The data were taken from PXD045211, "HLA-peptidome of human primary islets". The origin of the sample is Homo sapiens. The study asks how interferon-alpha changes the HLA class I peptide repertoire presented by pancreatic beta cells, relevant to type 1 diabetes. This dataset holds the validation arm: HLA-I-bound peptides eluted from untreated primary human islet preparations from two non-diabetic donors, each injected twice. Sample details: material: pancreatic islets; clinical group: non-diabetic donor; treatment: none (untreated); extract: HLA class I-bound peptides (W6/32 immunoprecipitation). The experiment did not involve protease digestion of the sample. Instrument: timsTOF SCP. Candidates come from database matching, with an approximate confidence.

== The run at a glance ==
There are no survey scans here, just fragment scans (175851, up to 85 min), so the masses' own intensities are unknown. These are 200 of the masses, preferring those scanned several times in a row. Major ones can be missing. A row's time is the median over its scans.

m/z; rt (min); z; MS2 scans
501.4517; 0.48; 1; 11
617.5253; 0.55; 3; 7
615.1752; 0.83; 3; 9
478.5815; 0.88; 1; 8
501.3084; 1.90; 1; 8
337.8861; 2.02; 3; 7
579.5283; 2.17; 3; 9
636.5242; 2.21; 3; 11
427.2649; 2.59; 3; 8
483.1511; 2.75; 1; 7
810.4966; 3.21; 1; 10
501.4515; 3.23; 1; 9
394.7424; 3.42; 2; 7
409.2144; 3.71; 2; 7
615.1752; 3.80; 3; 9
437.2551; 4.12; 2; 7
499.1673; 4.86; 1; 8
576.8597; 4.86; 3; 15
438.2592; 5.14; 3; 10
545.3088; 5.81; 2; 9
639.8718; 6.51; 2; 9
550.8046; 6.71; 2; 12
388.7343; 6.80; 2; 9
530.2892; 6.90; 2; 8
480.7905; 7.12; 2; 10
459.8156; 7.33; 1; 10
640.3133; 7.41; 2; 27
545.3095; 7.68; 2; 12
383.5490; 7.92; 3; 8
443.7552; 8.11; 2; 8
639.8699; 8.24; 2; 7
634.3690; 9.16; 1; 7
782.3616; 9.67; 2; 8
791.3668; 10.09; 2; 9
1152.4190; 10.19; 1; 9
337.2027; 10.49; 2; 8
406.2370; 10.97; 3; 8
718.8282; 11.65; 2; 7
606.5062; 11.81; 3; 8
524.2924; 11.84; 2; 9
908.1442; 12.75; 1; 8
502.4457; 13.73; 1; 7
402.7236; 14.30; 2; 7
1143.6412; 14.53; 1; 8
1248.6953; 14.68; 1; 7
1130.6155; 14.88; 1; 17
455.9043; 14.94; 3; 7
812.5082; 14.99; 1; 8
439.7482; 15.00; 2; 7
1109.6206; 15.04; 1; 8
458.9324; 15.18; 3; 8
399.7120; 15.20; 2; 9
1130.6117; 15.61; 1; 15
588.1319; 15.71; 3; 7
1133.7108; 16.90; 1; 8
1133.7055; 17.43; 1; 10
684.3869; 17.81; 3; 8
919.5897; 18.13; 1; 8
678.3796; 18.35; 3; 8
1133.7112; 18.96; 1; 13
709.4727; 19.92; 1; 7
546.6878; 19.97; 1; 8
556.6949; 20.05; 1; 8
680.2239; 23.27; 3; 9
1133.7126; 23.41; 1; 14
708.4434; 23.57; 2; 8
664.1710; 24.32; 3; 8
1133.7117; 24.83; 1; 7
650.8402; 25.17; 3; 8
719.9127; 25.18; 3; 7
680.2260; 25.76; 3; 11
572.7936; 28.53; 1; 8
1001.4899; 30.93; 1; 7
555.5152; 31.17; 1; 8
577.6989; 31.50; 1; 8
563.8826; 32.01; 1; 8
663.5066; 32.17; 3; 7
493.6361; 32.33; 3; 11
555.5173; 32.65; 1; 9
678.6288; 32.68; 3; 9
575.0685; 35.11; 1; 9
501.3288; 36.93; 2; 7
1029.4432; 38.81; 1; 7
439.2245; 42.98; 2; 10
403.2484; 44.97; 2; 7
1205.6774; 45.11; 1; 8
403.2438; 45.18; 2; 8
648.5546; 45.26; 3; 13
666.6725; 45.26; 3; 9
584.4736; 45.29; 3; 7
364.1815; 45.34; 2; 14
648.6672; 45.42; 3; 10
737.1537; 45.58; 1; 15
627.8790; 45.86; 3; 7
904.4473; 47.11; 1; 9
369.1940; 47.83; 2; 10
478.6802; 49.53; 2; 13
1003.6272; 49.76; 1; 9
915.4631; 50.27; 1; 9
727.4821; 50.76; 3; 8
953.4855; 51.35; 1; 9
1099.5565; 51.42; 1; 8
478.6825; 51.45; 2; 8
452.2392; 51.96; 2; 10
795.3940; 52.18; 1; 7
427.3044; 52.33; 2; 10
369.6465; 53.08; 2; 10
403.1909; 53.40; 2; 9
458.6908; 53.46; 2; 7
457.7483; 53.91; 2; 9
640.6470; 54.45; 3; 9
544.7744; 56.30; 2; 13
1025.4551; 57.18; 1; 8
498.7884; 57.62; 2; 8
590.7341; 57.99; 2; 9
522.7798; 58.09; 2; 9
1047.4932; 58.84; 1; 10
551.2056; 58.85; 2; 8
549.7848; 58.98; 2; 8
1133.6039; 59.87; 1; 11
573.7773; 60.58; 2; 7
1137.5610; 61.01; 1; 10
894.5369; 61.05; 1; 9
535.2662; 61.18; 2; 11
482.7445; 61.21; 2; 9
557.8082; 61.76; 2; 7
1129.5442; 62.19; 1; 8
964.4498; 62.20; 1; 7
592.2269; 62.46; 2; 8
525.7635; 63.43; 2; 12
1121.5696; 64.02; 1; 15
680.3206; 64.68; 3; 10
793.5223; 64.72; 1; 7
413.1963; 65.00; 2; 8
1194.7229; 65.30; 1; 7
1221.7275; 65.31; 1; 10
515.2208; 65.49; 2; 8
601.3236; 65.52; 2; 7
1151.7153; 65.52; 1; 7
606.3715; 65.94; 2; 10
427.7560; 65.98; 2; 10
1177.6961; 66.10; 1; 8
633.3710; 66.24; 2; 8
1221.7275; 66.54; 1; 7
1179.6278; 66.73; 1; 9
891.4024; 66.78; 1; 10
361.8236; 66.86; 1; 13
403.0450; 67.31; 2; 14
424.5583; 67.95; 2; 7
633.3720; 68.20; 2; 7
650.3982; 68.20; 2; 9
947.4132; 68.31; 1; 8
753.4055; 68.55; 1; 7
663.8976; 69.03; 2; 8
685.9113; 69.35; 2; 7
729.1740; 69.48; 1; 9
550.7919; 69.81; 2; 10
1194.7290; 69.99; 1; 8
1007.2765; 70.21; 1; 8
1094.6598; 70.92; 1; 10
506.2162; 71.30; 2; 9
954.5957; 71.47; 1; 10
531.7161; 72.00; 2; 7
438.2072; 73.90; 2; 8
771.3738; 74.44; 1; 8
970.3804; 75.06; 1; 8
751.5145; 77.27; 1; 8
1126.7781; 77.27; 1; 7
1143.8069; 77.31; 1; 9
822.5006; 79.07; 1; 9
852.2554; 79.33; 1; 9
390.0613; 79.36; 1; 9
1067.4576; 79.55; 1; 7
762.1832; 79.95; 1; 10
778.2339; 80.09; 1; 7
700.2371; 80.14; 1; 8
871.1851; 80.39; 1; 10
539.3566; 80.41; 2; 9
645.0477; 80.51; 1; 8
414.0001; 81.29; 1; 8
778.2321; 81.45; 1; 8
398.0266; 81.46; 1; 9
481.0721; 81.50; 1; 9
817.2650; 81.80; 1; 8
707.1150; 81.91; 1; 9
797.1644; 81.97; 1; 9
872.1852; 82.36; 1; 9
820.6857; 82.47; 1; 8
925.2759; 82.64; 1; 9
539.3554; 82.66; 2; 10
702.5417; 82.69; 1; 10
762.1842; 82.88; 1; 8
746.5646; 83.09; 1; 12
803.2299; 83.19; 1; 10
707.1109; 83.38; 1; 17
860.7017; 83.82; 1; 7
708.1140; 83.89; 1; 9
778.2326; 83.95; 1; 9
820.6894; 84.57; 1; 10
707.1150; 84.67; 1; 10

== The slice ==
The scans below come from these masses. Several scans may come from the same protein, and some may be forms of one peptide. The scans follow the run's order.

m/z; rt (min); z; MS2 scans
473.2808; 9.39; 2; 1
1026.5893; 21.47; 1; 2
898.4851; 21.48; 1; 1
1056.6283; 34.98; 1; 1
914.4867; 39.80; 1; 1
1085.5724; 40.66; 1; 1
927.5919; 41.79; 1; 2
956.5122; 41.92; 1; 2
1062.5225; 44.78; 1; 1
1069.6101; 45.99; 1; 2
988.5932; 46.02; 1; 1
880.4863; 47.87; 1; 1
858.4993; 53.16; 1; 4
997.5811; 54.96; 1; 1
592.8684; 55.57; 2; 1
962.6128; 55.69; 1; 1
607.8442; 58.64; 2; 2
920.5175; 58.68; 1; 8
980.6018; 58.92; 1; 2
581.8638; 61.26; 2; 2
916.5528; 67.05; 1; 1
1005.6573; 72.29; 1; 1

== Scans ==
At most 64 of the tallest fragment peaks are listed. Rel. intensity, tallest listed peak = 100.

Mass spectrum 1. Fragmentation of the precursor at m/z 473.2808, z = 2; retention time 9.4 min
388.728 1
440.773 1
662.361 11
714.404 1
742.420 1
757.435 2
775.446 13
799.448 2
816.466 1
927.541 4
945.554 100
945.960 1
Fragment assignments: 662.361 [y7]; 775.446 [y8 +L]; 742.420 [b8]; 799.448 [b9 +G]; 757.435 [y8-H2O]; 945.554 [precursor]
Top candidate: GLLGRTGSGK (0.90)

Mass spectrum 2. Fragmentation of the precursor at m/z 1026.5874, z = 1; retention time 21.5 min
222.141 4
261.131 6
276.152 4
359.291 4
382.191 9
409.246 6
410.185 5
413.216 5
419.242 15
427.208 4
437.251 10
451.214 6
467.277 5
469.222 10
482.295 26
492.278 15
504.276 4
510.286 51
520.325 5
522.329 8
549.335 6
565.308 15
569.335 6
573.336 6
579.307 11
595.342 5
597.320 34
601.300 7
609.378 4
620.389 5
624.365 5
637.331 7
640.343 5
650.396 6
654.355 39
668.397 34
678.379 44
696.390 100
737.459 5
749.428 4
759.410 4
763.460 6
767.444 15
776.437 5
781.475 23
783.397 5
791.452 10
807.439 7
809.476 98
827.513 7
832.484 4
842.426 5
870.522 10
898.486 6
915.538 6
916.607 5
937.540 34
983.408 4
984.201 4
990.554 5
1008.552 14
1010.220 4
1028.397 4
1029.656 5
Fragment assignments: 654.355 [y6]; 767.444 [y7 +L]; 898.486 [y8 +M]; 510.286 [b4]; 597.320 [b5 +S]; 696.390 [b6 +V]; 809.476 [b7 +L]; 937.540 [b8 +Q]; 637.331 [y6-NH3]; 749.428 [y7-H2O]; 492.278 [b4-H2O]; 579.307 [b5-H2O]; 678.379 [b6-H2O]; 482.295 [a4]; 668.397 [a6]; 781.475 [a7]; 382.191 [int MLH]; 437.251 [int LHSV]; 469.222 [int MLHS]
Top candidate: KMLHSVLQA (0.99)

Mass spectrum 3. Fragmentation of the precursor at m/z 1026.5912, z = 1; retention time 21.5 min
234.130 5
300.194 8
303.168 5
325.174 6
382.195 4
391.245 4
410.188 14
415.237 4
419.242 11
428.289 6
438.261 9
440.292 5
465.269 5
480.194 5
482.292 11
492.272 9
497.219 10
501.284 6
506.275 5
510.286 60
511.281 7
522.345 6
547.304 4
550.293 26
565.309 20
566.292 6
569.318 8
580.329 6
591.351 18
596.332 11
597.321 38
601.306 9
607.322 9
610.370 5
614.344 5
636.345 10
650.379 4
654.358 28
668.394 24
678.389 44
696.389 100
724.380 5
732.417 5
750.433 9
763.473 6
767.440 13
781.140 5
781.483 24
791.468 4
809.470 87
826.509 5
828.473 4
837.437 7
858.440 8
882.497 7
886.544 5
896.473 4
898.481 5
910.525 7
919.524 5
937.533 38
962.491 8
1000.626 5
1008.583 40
Same precursor as scan 2 and at about the same time. Shared peaks include that scan's b4, b5, b6, b7, b8, y6, y7 and y8.
Fragment assignments: 654.358 [y6]; 767.440 [y7 +L]; 898.481 [y8 +M]; 510.286 [b4]; 597.321 [b5 +S]; 696.389 [b6 +V]; 809.470 [b7 +L]; 937.533 [b8 +Q]; 636.345 [y6-H2O]; 492.272 [b4-H2O]; 791.468 [b7-H2O]; 919.524 [b8-H2O]; 482.292 [a4]; 569.318 [a5]; 668.394 [a6]; 781.483 [a7]; 300.194 [int SVL]; 382.195 [int MLH]; 511.281 [b4 isotope]
Top candidate: KMLHSVLQA (0.99)

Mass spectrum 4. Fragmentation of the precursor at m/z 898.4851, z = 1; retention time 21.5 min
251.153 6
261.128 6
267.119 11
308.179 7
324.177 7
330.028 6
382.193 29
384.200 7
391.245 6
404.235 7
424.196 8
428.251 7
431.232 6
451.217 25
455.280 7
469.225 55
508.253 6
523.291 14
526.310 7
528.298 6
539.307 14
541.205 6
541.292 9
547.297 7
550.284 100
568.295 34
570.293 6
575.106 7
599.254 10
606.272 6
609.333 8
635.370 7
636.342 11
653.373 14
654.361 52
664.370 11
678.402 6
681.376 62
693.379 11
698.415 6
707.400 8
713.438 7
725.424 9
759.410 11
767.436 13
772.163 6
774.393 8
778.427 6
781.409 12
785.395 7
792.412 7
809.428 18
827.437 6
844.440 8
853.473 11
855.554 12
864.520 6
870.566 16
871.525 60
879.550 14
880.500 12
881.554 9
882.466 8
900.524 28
Compared with scan 2, the neutral mass is about 128.10 Da lighter. Recurring here: scan 2's y6 and y7. Moved by the same mass: scan 2's b4 to 382.193 (b3 here), b5 to 469.225 (b4 here), b6 to 568.295 (b5 here), b7 to 681.376 (b6 here), b8 to 809.428 (b7 here).
Fragment assignments: 654.361 [y6]; 767.436 [y7 +L]; 382.193 [b3 +MLH]; 469.225 [b4 +S]; 568.295 [b5 +V]; 681.376 [b6 +L]; 809.428 [b7 +Q]; 636.342 [y6-H2O]; 451.217 [b4-H2O]; 550.284 [b5-H2O]; 792.412 [b7-NH3]; 251.153 [int LH]; 428.251 [int SVLQ]
Top candidate: MLHSVLQA (0.98)

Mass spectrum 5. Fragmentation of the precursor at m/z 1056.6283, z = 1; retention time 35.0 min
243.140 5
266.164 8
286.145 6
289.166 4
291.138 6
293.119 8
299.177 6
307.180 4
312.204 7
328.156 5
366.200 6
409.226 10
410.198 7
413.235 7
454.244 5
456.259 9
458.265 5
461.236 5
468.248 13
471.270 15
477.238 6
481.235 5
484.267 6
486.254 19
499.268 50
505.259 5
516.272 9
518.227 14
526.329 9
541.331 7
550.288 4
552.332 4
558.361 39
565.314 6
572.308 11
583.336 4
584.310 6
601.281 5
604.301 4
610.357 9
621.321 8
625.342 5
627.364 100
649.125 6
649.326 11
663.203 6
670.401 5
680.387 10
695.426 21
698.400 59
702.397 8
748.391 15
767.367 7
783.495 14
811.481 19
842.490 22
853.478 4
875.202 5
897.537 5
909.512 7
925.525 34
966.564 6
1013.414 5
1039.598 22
Fragment assignments: 558.361 [y5]; 695.426 [y6 +H]; 842.490 [y7 +F]; 499.268 [b4]; 627.364 [b5 +K]; 698.400 [b6 +A]; 811.481 [b7 +L]; 925.525 [b8 +N]; 413.235 [y4-NH3]; 541.331 [y5-NH3]; 680.387 [b6-H2O]; 471.270 [a4]; 670.401 [a6]; 783.495 [a7]; 897.537 [a8]; 1039.598 [precursor-NH3]; 266.164 [int HK]; 299.177 [int ALN]; 484.267 [int FHKA]
Top candidate: TLFHKALNL (0.99)

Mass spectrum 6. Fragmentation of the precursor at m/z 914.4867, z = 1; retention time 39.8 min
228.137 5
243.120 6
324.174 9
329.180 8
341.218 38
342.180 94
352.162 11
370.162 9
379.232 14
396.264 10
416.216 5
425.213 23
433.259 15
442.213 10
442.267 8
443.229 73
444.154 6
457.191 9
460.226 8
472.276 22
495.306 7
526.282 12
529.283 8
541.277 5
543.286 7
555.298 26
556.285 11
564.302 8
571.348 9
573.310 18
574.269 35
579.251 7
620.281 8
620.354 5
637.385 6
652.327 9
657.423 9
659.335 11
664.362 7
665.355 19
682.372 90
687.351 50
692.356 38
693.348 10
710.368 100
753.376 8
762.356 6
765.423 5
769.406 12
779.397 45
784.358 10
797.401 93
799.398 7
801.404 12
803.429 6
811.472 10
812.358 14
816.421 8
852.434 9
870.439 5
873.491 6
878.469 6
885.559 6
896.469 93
Fragment assignments: 342.180 [y3 +HSV]; 443.229 [y4 +T]; 574.269 [y5 +M]; 687.351 [y6 +L]; 801.404 [y7 +N]; 228.137 [b2 +LN]; 341.218 [b3 +L]; 573.310 [b5 +MT]; 710.368 [b6 +H]; 797.401 [b7 +S]; 324.174 [y3-H2O]; 425.213 [y4-H2O]; 784.358 [y7-NH3]; 555.298 [b5-H2O]; 556.285 [b5-NH3]; 692.356 [b6-H2O]; 693.348 [b6-NH3]; 779.397 [b7-H2O]; 682.372 [a6]; 769.406 [a7]; 896.469 [precursor-H2O]; 370.162 [int MTH]; 457.191 [int MTHS]; 460.226 [int NLMT]
Top candidate: LNLMTHSV (0.99)

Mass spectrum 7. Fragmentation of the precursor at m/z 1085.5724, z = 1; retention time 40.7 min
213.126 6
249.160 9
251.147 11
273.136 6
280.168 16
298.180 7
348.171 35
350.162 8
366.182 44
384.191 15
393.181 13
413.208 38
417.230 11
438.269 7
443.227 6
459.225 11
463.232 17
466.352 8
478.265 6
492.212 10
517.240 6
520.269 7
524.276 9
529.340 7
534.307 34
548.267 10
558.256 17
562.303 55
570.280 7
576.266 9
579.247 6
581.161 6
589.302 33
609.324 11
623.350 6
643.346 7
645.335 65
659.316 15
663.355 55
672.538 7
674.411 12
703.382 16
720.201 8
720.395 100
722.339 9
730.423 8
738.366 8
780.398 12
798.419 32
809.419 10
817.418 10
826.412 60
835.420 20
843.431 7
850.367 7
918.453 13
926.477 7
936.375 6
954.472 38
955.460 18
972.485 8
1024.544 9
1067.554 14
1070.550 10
Fragment assignments: 524.276 [y4]; 623.350 [y5 +V]; 720.395 [y6 +P]; 835.420 [y7 +D]; 251.147 [b2 +HL]; 366.182 [b3 +D]; 463.232 [b4 +P]; 562.303 [b5 +V]; 663.355 [b6 +T]; 826.412 [b7 +Y]; 954.472 [b8 +Q]; 703.382 [y6-NH3]; 817.418 [y7-H2O]; 645.335 [b6-H2O]; 534.307 [a5]; 798.419 [a7]; 926.477 [a8]; 1067.554 [precursor-H2O]; 280.168 [int PVT-H2O]; 298.180 [int PVT]; 393.181 [int TYQ]; 413.208 [int DPVT]; 589.302 [int PVTYQ]; 955.460 [b8 isotope]
Top candidate: HLDPVTYQI (0.99)

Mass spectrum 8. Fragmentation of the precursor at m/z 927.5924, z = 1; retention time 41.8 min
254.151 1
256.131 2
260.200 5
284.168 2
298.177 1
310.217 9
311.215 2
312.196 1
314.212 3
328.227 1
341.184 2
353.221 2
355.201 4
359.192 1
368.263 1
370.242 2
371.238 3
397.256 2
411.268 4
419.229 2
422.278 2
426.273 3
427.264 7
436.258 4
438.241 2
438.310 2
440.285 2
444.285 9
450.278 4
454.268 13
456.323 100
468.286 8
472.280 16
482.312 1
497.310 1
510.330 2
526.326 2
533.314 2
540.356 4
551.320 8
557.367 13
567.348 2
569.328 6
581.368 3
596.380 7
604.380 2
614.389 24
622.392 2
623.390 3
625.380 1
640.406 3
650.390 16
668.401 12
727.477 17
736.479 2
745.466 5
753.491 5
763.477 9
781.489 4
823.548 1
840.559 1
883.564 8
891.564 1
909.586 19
Fragment assignments: 260.200 [y2 +LK]; 456.323 [y4 +PV]; 557.367 [y5 +T]; 614.389 [y6 +G]; 727.477 [y7 +L]; 840.559 [y8 +L]; 314.212 [b3 +SLL]; 371.238 [b4 +G]; 472.280 [b5 +T]; 569.328 [b6 +P]; 668.401 [b7 +V]; 781.489 [b8 +L]; 438.310 [y4-H2O]; 540.356 [y5-NH3]; 596.380 [y6-H2O]; 823.548 [y8-NH3]; 353.221 [b4-H2O]; 454.268 [b5-H2O]; 551.320 [b6-H2O]; 650.390 [b7-H2O]; 763.477 [b8-H2O]; 444.285 [a5]; 640.406 [a7]; 753.491 [a8]; 909.586 [precursor-H2O]; 256.131 [int GTP]; 298.177 [int TPV]; 310.217 [int PVL]; 355.201 [int GTPV]; 411.268 [int TPVL]; 311.215 [int PVL isotope]
Top candidate: SLLGTPVLK (0.99)

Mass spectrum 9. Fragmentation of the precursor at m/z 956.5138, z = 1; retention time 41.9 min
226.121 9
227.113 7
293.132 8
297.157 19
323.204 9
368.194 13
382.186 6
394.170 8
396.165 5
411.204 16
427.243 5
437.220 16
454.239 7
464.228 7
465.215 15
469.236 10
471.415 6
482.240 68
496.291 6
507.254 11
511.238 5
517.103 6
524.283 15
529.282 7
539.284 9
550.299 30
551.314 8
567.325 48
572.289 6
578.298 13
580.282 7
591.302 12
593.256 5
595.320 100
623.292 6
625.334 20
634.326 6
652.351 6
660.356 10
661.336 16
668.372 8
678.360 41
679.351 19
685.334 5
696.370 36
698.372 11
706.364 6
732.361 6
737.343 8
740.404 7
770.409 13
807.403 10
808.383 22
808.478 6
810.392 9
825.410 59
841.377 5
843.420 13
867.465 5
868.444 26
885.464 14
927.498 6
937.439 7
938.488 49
Fragment assignments: 660.356 [y6]; 885.464 [y8 +PQ]; 297.157 [b3 +APQ]; 368.194 [b4 +A]; 482.240 [b5 +N]; 595.320 [b6 +L]; 696.370 [b7 +T]; 825.410 [b8 +E]; 572.289 [y5-NH3]; 770.409 [y7-H2O]; 867.465 [y8-H2O]; 868.444 [y8-NH3]; 464.228 [b5-H2O]; 465.215 [b5-NH3]; 578.298 [b6-NH3]; 678.360 [b7-H2O]; 679.351 [b7-NH3]; 807.403 [b8-H2O]; 808.383 [b8-NH3]; 454.239 [a5]; 567.325 [a6]; 668.372 [a7]; 938.488 [precursor-H2O]; 226.121 [int PQ]; 411.204 [int PQAN]; 524.283 [int PQANL]; 625.334 [int PQANLT]
Top candidate: APQANLTEL (0.99)

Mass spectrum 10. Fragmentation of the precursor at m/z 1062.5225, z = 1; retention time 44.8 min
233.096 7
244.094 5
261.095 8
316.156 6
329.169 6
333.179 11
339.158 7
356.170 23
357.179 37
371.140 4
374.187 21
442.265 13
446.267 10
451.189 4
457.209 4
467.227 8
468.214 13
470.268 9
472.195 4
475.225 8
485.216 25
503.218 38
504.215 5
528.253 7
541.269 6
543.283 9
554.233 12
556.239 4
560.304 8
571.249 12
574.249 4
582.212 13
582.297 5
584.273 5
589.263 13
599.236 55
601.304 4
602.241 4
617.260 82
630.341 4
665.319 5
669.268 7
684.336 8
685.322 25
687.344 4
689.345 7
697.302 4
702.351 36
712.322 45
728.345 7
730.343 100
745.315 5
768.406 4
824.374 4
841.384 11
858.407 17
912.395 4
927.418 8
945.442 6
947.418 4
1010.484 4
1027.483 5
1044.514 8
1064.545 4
Fragment assignments: 333.179 [y3 +QSV]; 446.267 [y4 +I]; 560.304 [y5 +N]; 689.345 [y6 +E]; 261.095 [b2 +EM]; 374.187 [b3 +I]; 503.218 [b4 +E]; 617.260 [b5 +N]; 730.343 [b6 +I]; 858.407 [b7 +Q]; 945.442 [b8 +S]; 543.283 [y5-NH3]; 485.216 [b4-H2O]; 599.236 [b5-H2O]; 712.322 [b6-H2O]; 841.384 [b7-NH3]; 927.418 [b8-H2O]; 233.096 [a2]; 475.225 [a4]; 589.263 [a5]; 702.351 [a6]; 1044.514 [precursor-H2O]; 244.094 [int EN]; 357.179 [int IEN]; 470.268 [int IENI]; 504.215 [b4 isotope]
Top candidate: EMIENIQSV (0.99)

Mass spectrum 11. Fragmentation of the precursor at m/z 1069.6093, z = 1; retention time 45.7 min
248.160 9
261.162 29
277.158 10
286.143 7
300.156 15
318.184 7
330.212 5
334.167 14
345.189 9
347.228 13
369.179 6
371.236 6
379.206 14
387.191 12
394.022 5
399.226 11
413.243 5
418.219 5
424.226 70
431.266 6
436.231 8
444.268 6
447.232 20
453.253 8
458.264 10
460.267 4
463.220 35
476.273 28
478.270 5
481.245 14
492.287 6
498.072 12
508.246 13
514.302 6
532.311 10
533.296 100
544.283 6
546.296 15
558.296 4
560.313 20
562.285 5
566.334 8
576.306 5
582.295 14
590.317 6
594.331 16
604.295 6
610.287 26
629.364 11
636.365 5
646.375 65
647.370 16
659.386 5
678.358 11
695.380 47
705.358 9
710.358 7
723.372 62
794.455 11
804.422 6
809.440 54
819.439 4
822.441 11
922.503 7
Fragment assignments: 248.160 [y2 +TK]; 347.228 [y3 +V]; 476.273 [y4 +E]; 533.296 [y5 +G]; 646.375 [y6 +L]; 809.440 [y7 +Y]; 261.162 [b2 +FL]; 424.226 [b3 +Y]; 594.331 [b5 +LG]; 723.372 [b6 +E]; 822.441 [b7 +V]; 458.264 [y4-H2O]; 629.364 [y6-NH3]; 576.306 [b5-H2O]; 705.358 [b6-H2O]; 804.422 [b7-H2O]; 566.334 [a5]; 695.380 [a6]; 794.455 [a7]; 277.158 [int LY]; 286.143 [int GEV]; 300.156 [int LGE]; 387.191 [int GEVT]; 399.226 [int LGEV]; 463.220 [int YLGE]; 647.370 [y6 isotope]
Top candidate: FLYLGEVTK (0.99)

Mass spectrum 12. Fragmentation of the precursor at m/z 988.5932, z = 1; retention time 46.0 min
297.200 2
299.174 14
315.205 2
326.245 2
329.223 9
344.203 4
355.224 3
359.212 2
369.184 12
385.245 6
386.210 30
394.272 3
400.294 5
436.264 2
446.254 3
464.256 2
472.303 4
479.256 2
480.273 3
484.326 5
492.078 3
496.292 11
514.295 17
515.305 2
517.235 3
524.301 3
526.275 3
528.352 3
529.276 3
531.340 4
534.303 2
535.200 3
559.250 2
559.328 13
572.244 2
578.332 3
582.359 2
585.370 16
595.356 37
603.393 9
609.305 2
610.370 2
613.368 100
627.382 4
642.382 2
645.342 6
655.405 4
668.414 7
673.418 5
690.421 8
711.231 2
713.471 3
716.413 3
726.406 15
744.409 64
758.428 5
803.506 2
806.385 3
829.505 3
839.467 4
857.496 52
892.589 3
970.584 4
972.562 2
Fragment assignments: 603.393 [y5]; 690.421 [y6 +S]; 803.506 [y7 +L]; 299.174 [b3 +GQL]; 386.210 [b4 +S]; 514.295 [b5 +K]; 613.368 [b6 +V]; 744.409 [b7 +M]; 857.496 [b8 +I]; 369.184 [b4-NH3]; 496.292 [b5-H2O]; 595.356 [b6-H2O]; 726.406 [b7-H2O]; 839.467 [b8-H2O]; 585.370 [a6]; 716.413 [a7]; 829.505 [a8]; 970.584 [precursor-H2O]; 315.205 [int SKV]; 329.223 [int LSK]; 344.203 [int VMI]; 359.212 [int KVM]; 472.303 [int KVMI]; 515.305 [b5 isotope]
Top candidate: GQLSKVMII (0.99)

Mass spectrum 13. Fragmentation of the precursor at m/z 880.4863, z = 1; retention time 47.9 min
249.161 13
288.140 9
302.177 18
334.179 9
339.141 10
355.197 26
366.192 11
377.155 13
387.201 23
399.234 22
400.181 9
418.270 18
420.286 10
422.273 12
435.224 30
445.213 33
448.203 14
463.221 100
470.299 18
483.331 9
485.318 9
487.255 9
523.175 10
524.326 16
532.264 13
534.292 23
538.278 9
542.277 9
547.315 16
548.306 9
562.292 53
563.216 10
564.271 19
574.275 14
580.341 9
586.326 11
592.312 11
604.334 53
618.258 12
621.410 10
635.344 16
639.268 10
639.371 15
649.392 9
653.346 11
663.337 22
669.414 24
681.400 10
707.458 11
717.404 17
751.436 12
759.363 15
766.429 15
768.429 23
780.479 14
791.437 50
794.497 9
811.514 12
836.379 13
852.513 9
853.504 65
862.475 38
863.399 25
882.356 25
Fragment assignments: 418.270 [y4]; 547.315 [y5 +E]; 604.334 [y6 +G]; 334.179 [b3 +YLG]; 463.221 [b4 +E]; 562.292 [b5 +V]; 663.337 [b6 +T]; 791.437 [b7 +K]; 586.326 [y6-H2O]; 445.213 [b4-H2O]; 249.161 [a2]; 435.224 [a4]; 534.292 [a5]; 635.344 [a6]; 862.475 [precursor-H2O]; 399.234 [int LGEV]
Top candidate: YLGEVTKA (0.99)

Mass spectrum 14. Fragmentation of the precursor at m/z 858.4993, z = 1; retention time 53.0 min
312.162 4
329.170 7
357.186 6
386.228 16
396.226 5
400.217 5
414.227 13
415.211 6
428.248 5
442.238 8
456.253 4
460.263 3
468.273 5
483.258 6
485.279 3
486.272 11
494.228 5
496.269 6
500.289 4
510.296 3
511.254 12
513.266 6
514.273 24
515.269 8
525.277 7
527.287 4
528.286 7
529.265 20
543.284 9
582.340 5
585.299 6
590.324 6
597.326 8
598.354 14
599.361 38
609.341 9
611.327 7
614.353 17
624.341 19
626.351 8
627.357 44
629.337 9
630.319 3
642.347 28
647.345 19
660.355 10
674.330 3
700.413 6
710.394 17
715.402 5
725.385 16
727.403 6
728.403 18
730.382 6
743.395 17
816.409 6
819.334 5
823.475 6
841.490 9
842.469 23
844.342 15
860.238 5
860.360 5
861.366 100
Fragment assignments: 460.263 [y5]; 456.253 [b5]; 513.266 [b6 +G]; 626.351 [b7 +I]; 727.403 [b8 +T]; 428.248 [a5]; 485.279 [a6]; 598.354 [a7]; 841.490 [precursor-NH3]
Top candidate: VLGEGGITL (0.90)

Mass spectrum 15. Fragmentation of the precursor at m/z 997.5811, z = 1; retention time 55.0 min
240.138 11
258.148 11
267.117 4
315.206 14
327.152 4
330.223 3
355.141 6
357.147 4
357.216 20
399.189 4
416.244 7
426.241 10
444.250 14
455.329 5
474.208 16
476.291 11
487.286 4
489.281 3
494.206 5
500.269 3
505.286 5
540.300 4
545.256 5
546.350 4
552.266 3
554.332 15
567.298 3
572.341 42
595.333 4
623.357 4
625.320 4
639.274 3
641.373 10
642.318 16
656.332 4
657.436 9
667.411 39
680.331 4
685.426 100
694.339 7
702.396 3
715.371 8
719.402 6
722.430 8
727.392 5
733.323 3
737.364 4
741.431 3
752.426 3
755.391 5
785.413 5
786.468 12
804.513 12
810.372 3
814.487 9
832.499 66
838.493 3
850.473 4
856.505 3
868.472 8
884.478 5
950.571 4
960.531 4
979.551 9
Fragment assignments: 426.241 [y3 +LFF]; 554.332 [y4 +K]; 641.373 [y5 +S]; 258.148 [b3 +ASV]; 357.216 [b4 +V]; 444.250 [b5 +S]; 572.341 [b6 +K]; 685.426 [b7 +L]; 832.499 [b8 +F]; 623.357 [y5-H2O]; 722.430 [y6-H2O]; 667.411 [b7-H2O]; 814.487 [b8-H2O]; 657.436 [a7]; 804.513 [a8]; 979.551 [precursor-H2O]; 315.206 [int VSK]; 476.291 [int SKLF]
Top candidate: ASVVSKLFF (0.99)

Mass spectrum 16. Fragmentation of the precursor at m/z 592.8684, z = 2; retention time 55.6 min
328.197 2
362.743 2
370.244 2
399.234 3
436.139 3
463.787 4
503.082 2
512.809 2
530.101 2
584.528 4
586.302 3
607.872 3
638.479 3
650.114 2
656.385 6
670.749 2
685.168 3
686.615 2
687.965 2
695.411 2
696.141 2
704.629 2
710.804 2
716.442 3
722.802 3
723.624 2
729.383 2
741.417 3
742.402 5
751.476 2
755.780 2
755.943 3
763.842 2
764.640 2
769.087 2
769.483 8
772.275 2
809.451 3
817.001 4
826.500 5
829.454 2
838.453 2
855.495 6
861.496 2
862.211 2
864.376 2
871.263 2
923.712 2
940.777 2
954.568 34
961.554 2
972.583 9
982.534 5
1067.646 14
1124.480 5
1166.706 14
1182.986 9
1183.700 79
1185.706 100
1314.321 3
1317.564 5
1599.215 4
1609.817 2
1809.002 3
Fragment assignments: 972.583 [y9]; 328.197 [b3 +VLD]; 656.385 [b6 +KIS]; 769.483 [b7 +I]; 826.500 [b8 +G]; 954.568 [b9 +Q]; 1067.646 [b10 +L]; 399.234 [y4-NH3]; 751.476 [b7-H2O]; 809.451 [b8-NH3]
Top candidate: VLDKISIGQLV (0.95)

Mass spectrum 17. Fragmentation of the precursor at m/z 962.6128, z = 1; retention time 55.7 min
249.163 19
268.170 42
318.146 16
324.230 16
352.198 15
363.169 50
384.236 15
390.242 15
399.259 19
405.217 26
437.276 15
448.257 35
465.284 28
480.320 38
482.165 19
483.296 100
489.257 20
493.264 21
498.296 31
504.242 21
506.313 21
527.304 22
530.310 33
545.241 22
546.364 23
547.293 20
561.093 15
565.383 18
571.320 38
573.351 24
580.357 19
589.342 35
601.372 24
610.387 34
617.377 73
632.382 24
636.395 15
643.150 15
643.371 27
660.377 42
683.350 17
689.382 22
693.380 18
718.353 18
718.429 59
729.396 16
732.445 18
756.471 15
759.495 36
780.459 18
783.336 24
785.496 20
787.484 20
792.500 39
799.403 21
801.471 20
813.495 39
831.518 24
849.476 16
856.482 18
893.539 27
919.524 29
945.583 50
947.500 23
Fragment assignments: 483.296 [y4]; 792.500 [y7 +PLV]; 268.170 [b3 +GLP]; 480.320 [b5 +LV]; 617.377 [b6 +H]; 718.429 [b7 +T]; 831.518 [b8 +L]; 465.284 [y4-H2O]; 813.495 [b8-H2O]; 945.583 [precursor-NH3]; 324.230 [int LPL]; 352.198 [int HTL]
Top candidate: GLPLVHTLI (0.99)

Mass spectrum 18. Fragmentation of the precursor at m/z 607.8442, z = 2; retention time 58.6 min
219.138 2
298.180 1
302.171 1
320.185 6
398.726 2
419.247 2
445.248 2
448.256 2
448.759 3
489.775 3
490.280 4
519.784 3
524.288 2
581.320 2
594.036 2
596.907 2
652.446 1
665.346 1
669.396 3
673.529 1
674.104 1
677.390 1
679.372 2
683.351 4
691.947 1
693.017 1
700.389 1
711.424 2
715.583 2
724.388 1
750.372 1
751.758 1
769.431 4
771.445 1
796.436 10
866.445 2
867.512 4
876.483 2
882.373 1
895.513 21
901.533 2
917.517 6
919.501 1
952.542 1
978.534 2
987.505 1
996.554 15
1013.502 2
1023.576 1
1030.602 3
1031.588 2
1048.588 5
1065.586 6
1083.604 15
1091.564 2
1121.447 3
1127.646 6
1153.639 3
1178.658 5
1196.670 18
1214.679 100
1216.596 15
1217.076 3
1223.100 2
Fragment assignments: 219.138 [y2 +SL]; 320.185 [y3 +T]; 419.247 [y4 +V]; 669.396 [y6 +HL]; 917.517 [y8 +FT]; 1030.602 [y9 +I]; 1127.646 [y10 +P]; 298.180 [b3 +SPI]; 445.248 [b4 +F]; 683.351 [b6 +TH]; 796.436 [b7 +L]; 398.726 [b7++]; 895.513 [b8 +V]; 448.256 [b8++]; 996.554 [b9 +T]; 1083.604 [b10 +S]; 302.171 [y3-H2O]; 665.346 [b6-H2O]; 978.534 [b9-H2O]; 489.775 [b9-H2O++]; 1065.586 [b10-H2O]; 867.512 [a8]; 1214.679 [precursor]; 1031.588 [y9 isotope]
Top candidate: SPIFTHLVTSL (0.99)

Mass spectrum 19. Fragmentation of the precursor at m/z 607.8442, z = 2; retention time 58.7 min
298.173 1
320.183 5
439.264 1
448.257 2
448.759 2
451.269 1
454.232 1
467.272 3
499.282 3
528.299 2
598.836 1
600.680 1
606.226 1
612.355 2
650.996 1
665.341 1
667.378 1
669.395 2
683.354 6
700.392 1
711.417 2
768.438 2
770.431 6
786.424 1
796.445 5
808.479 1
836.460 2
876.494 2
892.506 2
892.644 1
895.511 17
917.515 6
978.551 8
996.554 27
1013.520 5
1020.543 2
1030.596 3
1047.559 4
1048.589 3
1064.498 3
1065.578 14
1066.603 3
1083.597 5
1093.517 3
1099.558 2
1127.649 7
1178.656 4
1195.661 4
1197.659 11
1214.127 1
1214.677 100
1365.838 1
Same precursor as scan 18 and at about the same time. Shared peaks include that scan's b8++, b9, b10, y3, y6, y8, y9 and y10.
Fragment assignments: 320.183 [y3 +TSL]; 669.395 [y6 +HLV]; 917.515 [y8 +FT]; 1030.596 [y9 +I]; 1127.649 [y10 +P]; 683.354 [b6]; 796.445 [b7 +L]; 895.511 [b8 +V]; 448.257 [b8++]; 996.554 [b9 +T]; 1083.597 [b10 +S]; 665.341 [b6-H2O]; 978.551 [b9-H2O]; 1065.578 [b10-H2O]; 768.438 [a7]; 598.836 [precursor-H2O++]; 1214.677 [precursor]; 451.269 [int THLV]
Top candidate: SPIFTHLVTSL (0.99)

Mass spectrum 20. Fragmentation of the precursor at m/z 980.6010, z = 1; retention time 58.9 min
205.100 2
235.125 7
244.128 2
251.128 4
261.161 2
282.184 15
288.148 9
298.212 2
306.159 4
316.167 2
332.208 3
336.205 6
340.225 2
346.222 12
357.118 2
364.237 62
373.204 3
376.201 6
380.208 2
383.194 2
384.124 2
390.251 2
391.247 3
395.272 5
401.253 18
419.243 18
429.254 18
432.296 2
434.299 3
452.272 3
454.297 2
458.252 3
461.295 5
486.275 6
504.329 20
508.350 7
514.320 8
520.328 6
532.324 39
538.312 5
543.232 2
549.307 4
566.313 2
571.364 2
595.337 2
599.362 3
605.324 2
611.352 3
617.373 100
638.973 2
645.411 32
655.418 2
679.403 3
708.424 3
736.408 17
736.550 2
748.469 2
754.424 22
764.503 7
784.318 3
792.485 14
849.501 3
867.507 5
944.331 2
Fragment assignments: 336.205 [y3 +FGL]; 520.328 [y5 +AI]; 617.373 [y6 +P]; 754.424 [y7 +H]; 867.507 [y8 +L]; 364.237 [b3 +LLH]; 461.295 [b4 +P]; 532.324 [b5 +A]; 645.411 [b6 +I]; 792.485 [b7 +F]; 849.501 [b8 +G]; 514.320 [b5-H2O]; 504.329 [a5]; 205.100 [int FG]; 235.125 [int HP]; 261.161 [int IF]; 282.184 [int PAI]; 306.159 [int HPA]; 419.243 [int LHPA]; 429.254 [int PAIF]; 486.275 [int PAIFG]
Top candidate: LLHPAIFGL (0.99)

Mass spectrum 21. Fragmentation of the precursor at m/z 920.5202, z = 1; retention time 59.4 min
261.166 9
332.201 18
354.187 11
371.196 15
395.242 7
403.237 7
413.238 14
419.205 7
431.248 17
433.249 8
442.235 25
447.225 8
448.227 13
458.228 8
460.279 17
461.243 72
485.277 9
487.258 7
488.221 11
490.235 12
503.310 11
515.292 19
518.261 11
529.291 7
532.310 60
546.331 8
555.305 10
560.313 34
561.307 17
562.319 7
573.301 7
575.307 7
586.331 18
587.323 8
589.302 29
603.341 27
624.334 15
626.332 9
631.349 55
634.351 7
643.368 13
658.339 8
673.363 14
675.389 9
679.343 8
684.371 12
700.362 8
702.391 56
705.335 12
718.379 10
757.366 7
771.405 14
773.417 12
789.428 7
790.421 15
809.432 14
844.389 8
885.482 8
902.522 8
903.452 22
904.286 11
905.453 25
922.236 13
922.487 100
Fragment assignments: 460.279 [y5]; 261.166 [b2 +FL]; 332.201 [b3 +A]; 461.243 [b4 +E]; 560.313 [b5 +V]; 631.349 [b6 +A]; 702.391 [b7 +A]; 789.428 [b8 +S]; 684.371 [b7-H2O]; 771.405 [b8-H2O]; 433.249 [a4]; 532.310 [a5]; 902.522 [precursor-H2O]; 371.196 [int AEVA]; 413.238 [int LAEV]; 561.307 [b5 isotope]; 562.319 [b5 2nd isotope]
Top candidate: FLAEVAASL (0.99)

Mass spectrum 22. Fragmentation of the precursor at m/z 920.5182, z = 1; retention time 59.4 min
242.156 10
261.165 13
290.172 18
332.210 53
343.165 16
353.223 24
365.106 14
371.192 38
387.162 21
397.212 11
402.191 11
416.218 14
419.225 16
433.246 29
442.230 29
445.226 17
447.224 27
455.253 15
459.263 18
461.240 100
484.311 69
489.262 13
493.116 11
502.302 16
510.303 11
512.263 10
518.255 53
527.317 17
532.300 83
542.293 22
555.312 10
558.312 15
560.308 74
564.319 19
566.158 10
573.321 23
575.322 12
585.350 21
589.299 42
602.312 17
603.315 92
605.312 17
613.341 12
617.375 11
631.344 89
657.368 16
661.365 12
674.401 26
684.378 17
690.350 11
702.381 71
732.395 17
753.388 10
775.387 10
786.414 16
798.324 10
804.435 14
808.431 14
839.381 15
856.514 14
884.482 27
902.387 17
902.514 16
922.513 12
The same precursor as scan 21 and at about the same time. Shared peaks include that scan's b2, b4, b5, b6 and b7.
Fragment assignments: 290.172 [y3 +ASL]; 261.165 [b2 +FL]; 461.240 [b4 +AE]; 560.308 [b5 +V]; 631.344 [b6 +A]; 702.381 [b7 +A]; 542.293 [b5-H2O]; 613.341 [b6-H2O]; 684.378 [b7-H2O]; 433.246 [a4]; 371.192 [int AEVA]
Top candidate: FLAEVAASL (0.99)

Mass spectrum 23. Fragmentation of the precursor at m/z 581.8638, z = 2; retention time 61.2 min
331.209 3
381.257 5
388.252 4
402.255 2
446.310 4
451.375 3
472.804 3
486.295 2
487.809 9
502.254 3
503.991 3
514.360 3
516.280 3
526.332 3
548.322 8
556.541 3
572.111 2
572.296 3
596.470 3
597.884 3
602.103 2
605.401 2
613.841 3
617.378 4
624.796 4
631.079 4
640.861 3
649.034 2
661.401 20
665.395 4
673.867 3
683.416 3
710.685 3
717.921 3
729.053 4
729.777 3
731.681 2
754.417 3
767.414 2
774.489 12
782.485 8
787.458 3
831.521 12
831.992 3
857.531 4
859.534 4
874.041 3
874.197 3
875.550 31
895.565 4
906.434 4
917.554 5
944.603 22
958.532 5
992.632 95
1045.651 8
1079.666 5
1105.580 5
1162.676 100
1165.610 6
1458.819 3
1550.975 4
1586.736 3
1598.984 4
Compared with scan 17, the neutral mass is about 200.11 Da heavier. Recurring here: scan 17's b6 and b8. Moved by the same mass: scan 17's y4 to 683.416 (y6 here).
Fragment assignments: 683.416 [y6]; 782.485 [y7 +V]; 895.565 [y8 +L]; 992.632 [y9 +P]; 381.257 [b4]; 617.378 [b6 +VH]; 831.521 [b8 +TL]; 944.603 [b9 +I]; 472.804 [b9++]; 1045.651 [b10 +T]; 665.395 [y6-H2O]; 487.809 [y9-H2O++]; 548.322 [int PLVHT]; 661.401 [int PLVHTL]
Top candidate: GLPLVHTLITV (0.99)

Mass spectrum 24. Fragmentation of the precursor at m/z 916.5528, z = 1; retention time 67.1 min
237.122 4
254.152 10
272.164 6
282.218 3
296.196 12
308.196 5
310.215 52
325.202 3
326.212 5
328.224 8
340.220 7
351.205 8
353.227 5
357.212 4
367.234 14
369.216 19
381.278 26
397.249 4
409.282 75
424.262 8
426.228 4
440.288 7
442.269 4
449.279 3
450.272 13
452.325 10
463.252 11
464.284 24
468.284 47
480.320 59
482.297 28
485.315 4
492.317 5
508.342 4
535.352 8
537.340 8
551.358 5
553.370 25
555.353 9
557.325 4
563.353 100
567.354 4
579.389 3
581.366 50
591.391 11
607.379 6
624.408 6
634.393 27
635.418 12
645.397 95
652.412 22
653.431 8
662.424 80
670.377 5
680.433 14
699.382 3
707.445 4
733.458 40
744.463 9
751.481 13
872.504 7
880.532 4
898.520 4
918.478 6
Fragment assignments: 237.122 [y2 +AF]; 449.279 [y4 +IV]; 645.397 [y6 +PV]; 744.463 [y7 +V]; 272.164 [b3 +ATV]; 369.216 [b4 +P]; 468.284 [b5 +V]; 581.366 [b6 +I]; 680.433 [b7 +V]; 751.481 [b8 +A]; 351.205 [b4-H2O]; 450.272 [b5-H2O]; 563.353 [b6-H2O]; 662.424 [b7-H2O]; 733.458 [b8-H2O]; 440.288 [a5]; 553.370 [a6]; 898.520 [precursor-H2O]; 296.196 [int VPV]; 310.215 [int PVI]; 397.249 [int TVPV]; 409.282 [int VPVI]; 480.320 [int PVIVA]
Top candidate: ATVPVIVAF (0.99)

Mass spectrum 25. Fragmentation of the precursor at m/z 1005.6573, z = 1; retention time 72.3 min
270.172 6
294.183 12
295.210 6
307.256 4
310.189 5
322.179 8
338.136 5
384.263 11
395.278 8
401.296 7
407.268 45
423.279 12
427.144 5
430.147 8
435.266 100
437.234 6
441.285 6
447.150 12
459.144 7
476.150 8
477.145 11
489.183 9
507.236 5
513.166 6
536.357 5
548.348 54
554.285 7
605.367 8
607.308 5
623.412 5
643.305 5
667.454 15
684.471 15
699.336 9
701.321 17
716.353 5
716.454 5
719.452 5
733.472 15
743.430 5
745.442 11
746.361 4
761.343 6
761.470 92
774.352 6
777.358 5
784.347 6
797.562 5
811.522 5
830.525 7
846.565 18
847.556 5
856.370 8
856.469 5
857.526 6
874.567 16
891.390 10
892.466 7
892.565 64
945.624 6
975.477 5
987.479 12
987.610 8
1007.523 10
Fragment assignments: 401.296 [y3 +RII]; 684.471 [y6 +LLG]; 797.562 [y7 +L]; 322.179 [b3 +(pyro)-QPL]; 435.266 [b4 +L]; 548.348 [b5 +L]; 605.367 [b6 +G]; 761.470 [b7 +R]; 874.567 [b8 +I]; 441.285 [y4-NH3]; 667.454 [y6-NH3]; 857.526 [b8-NH3]; 294.183 [a3]; 407.268 [a4]; 733.472 [a7]; 846.565 [a8]; 987.610 [precursor-H2O]; 847.556 [a8 isotope]
Top candidate: (pyro)-QPLLLGRII (0.99)

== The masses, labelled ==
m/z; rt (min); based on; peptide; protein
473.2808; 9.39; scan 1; GLLGRTGSGK; CFTR
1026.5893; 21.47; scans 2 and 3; KMLHSVLQA; CFTR
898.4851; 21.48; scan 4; MLHSVLQA; CFTR
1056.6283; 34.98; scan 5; TLFHKALNL; CFTR
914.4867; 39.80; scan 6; LNLMTHSV; CFTR
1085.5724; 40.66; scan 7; HLDPVTYQI; CFTR
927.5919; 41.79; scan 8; SLLGTPVLK; CFTR
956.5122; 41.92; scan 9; APQANLTEL; CFTR
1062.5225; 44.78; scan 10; EMIENIQSV; CFTR
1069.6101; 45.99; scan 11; FLYLGEVTK; CFTR
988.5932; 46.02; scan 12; GQLSKVMII; CFTR
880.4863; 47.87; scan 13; YLGEVTKA; CFTR
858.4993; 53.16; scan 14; VLGEGGITL; CFTR
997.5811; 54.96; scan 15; ASVVSKLFF; CFTR
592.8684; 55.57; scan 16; VLDKISIGQLV; CFTR
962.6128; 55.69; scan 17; GLPLVHTLI; CFTR
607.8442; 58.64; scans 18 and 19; SPIFTHLVTSL; CFTR
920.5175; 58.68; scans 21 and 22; FLAEVAASL; CFTR
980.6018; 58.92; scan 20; LLHPAIFGL; CFTR
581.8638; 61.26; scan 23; GLPLVHTLITV; CFTR
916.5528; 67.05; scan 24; ATVPVIVAF; CFTR
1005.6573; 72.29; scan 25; (pyro)-QPLLLGRII; CFTR

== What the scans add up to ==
- Scans 1, 2, 3, 4, 5, 6, 7, 8, 9, 10, 11, 12, 13, 14, 15, 16, 17, 18, 19, 20, 21, 22, 23, 24 and 25: 22 peptides of Cystic fibrosis transmembrane conductance regulator (CFTR, P13569). These scans cover residues 9-17, 87-96, 98-106, 137-145, 171-181, 264-272, 434-442, 540-548, 770-777, 797-805, 870-878, 934-944, 951-959, 1018-1026, 1049-1059, 1076-1084, 1185-1193, 1241-1250 and 1375-1383 of its 1480 residues.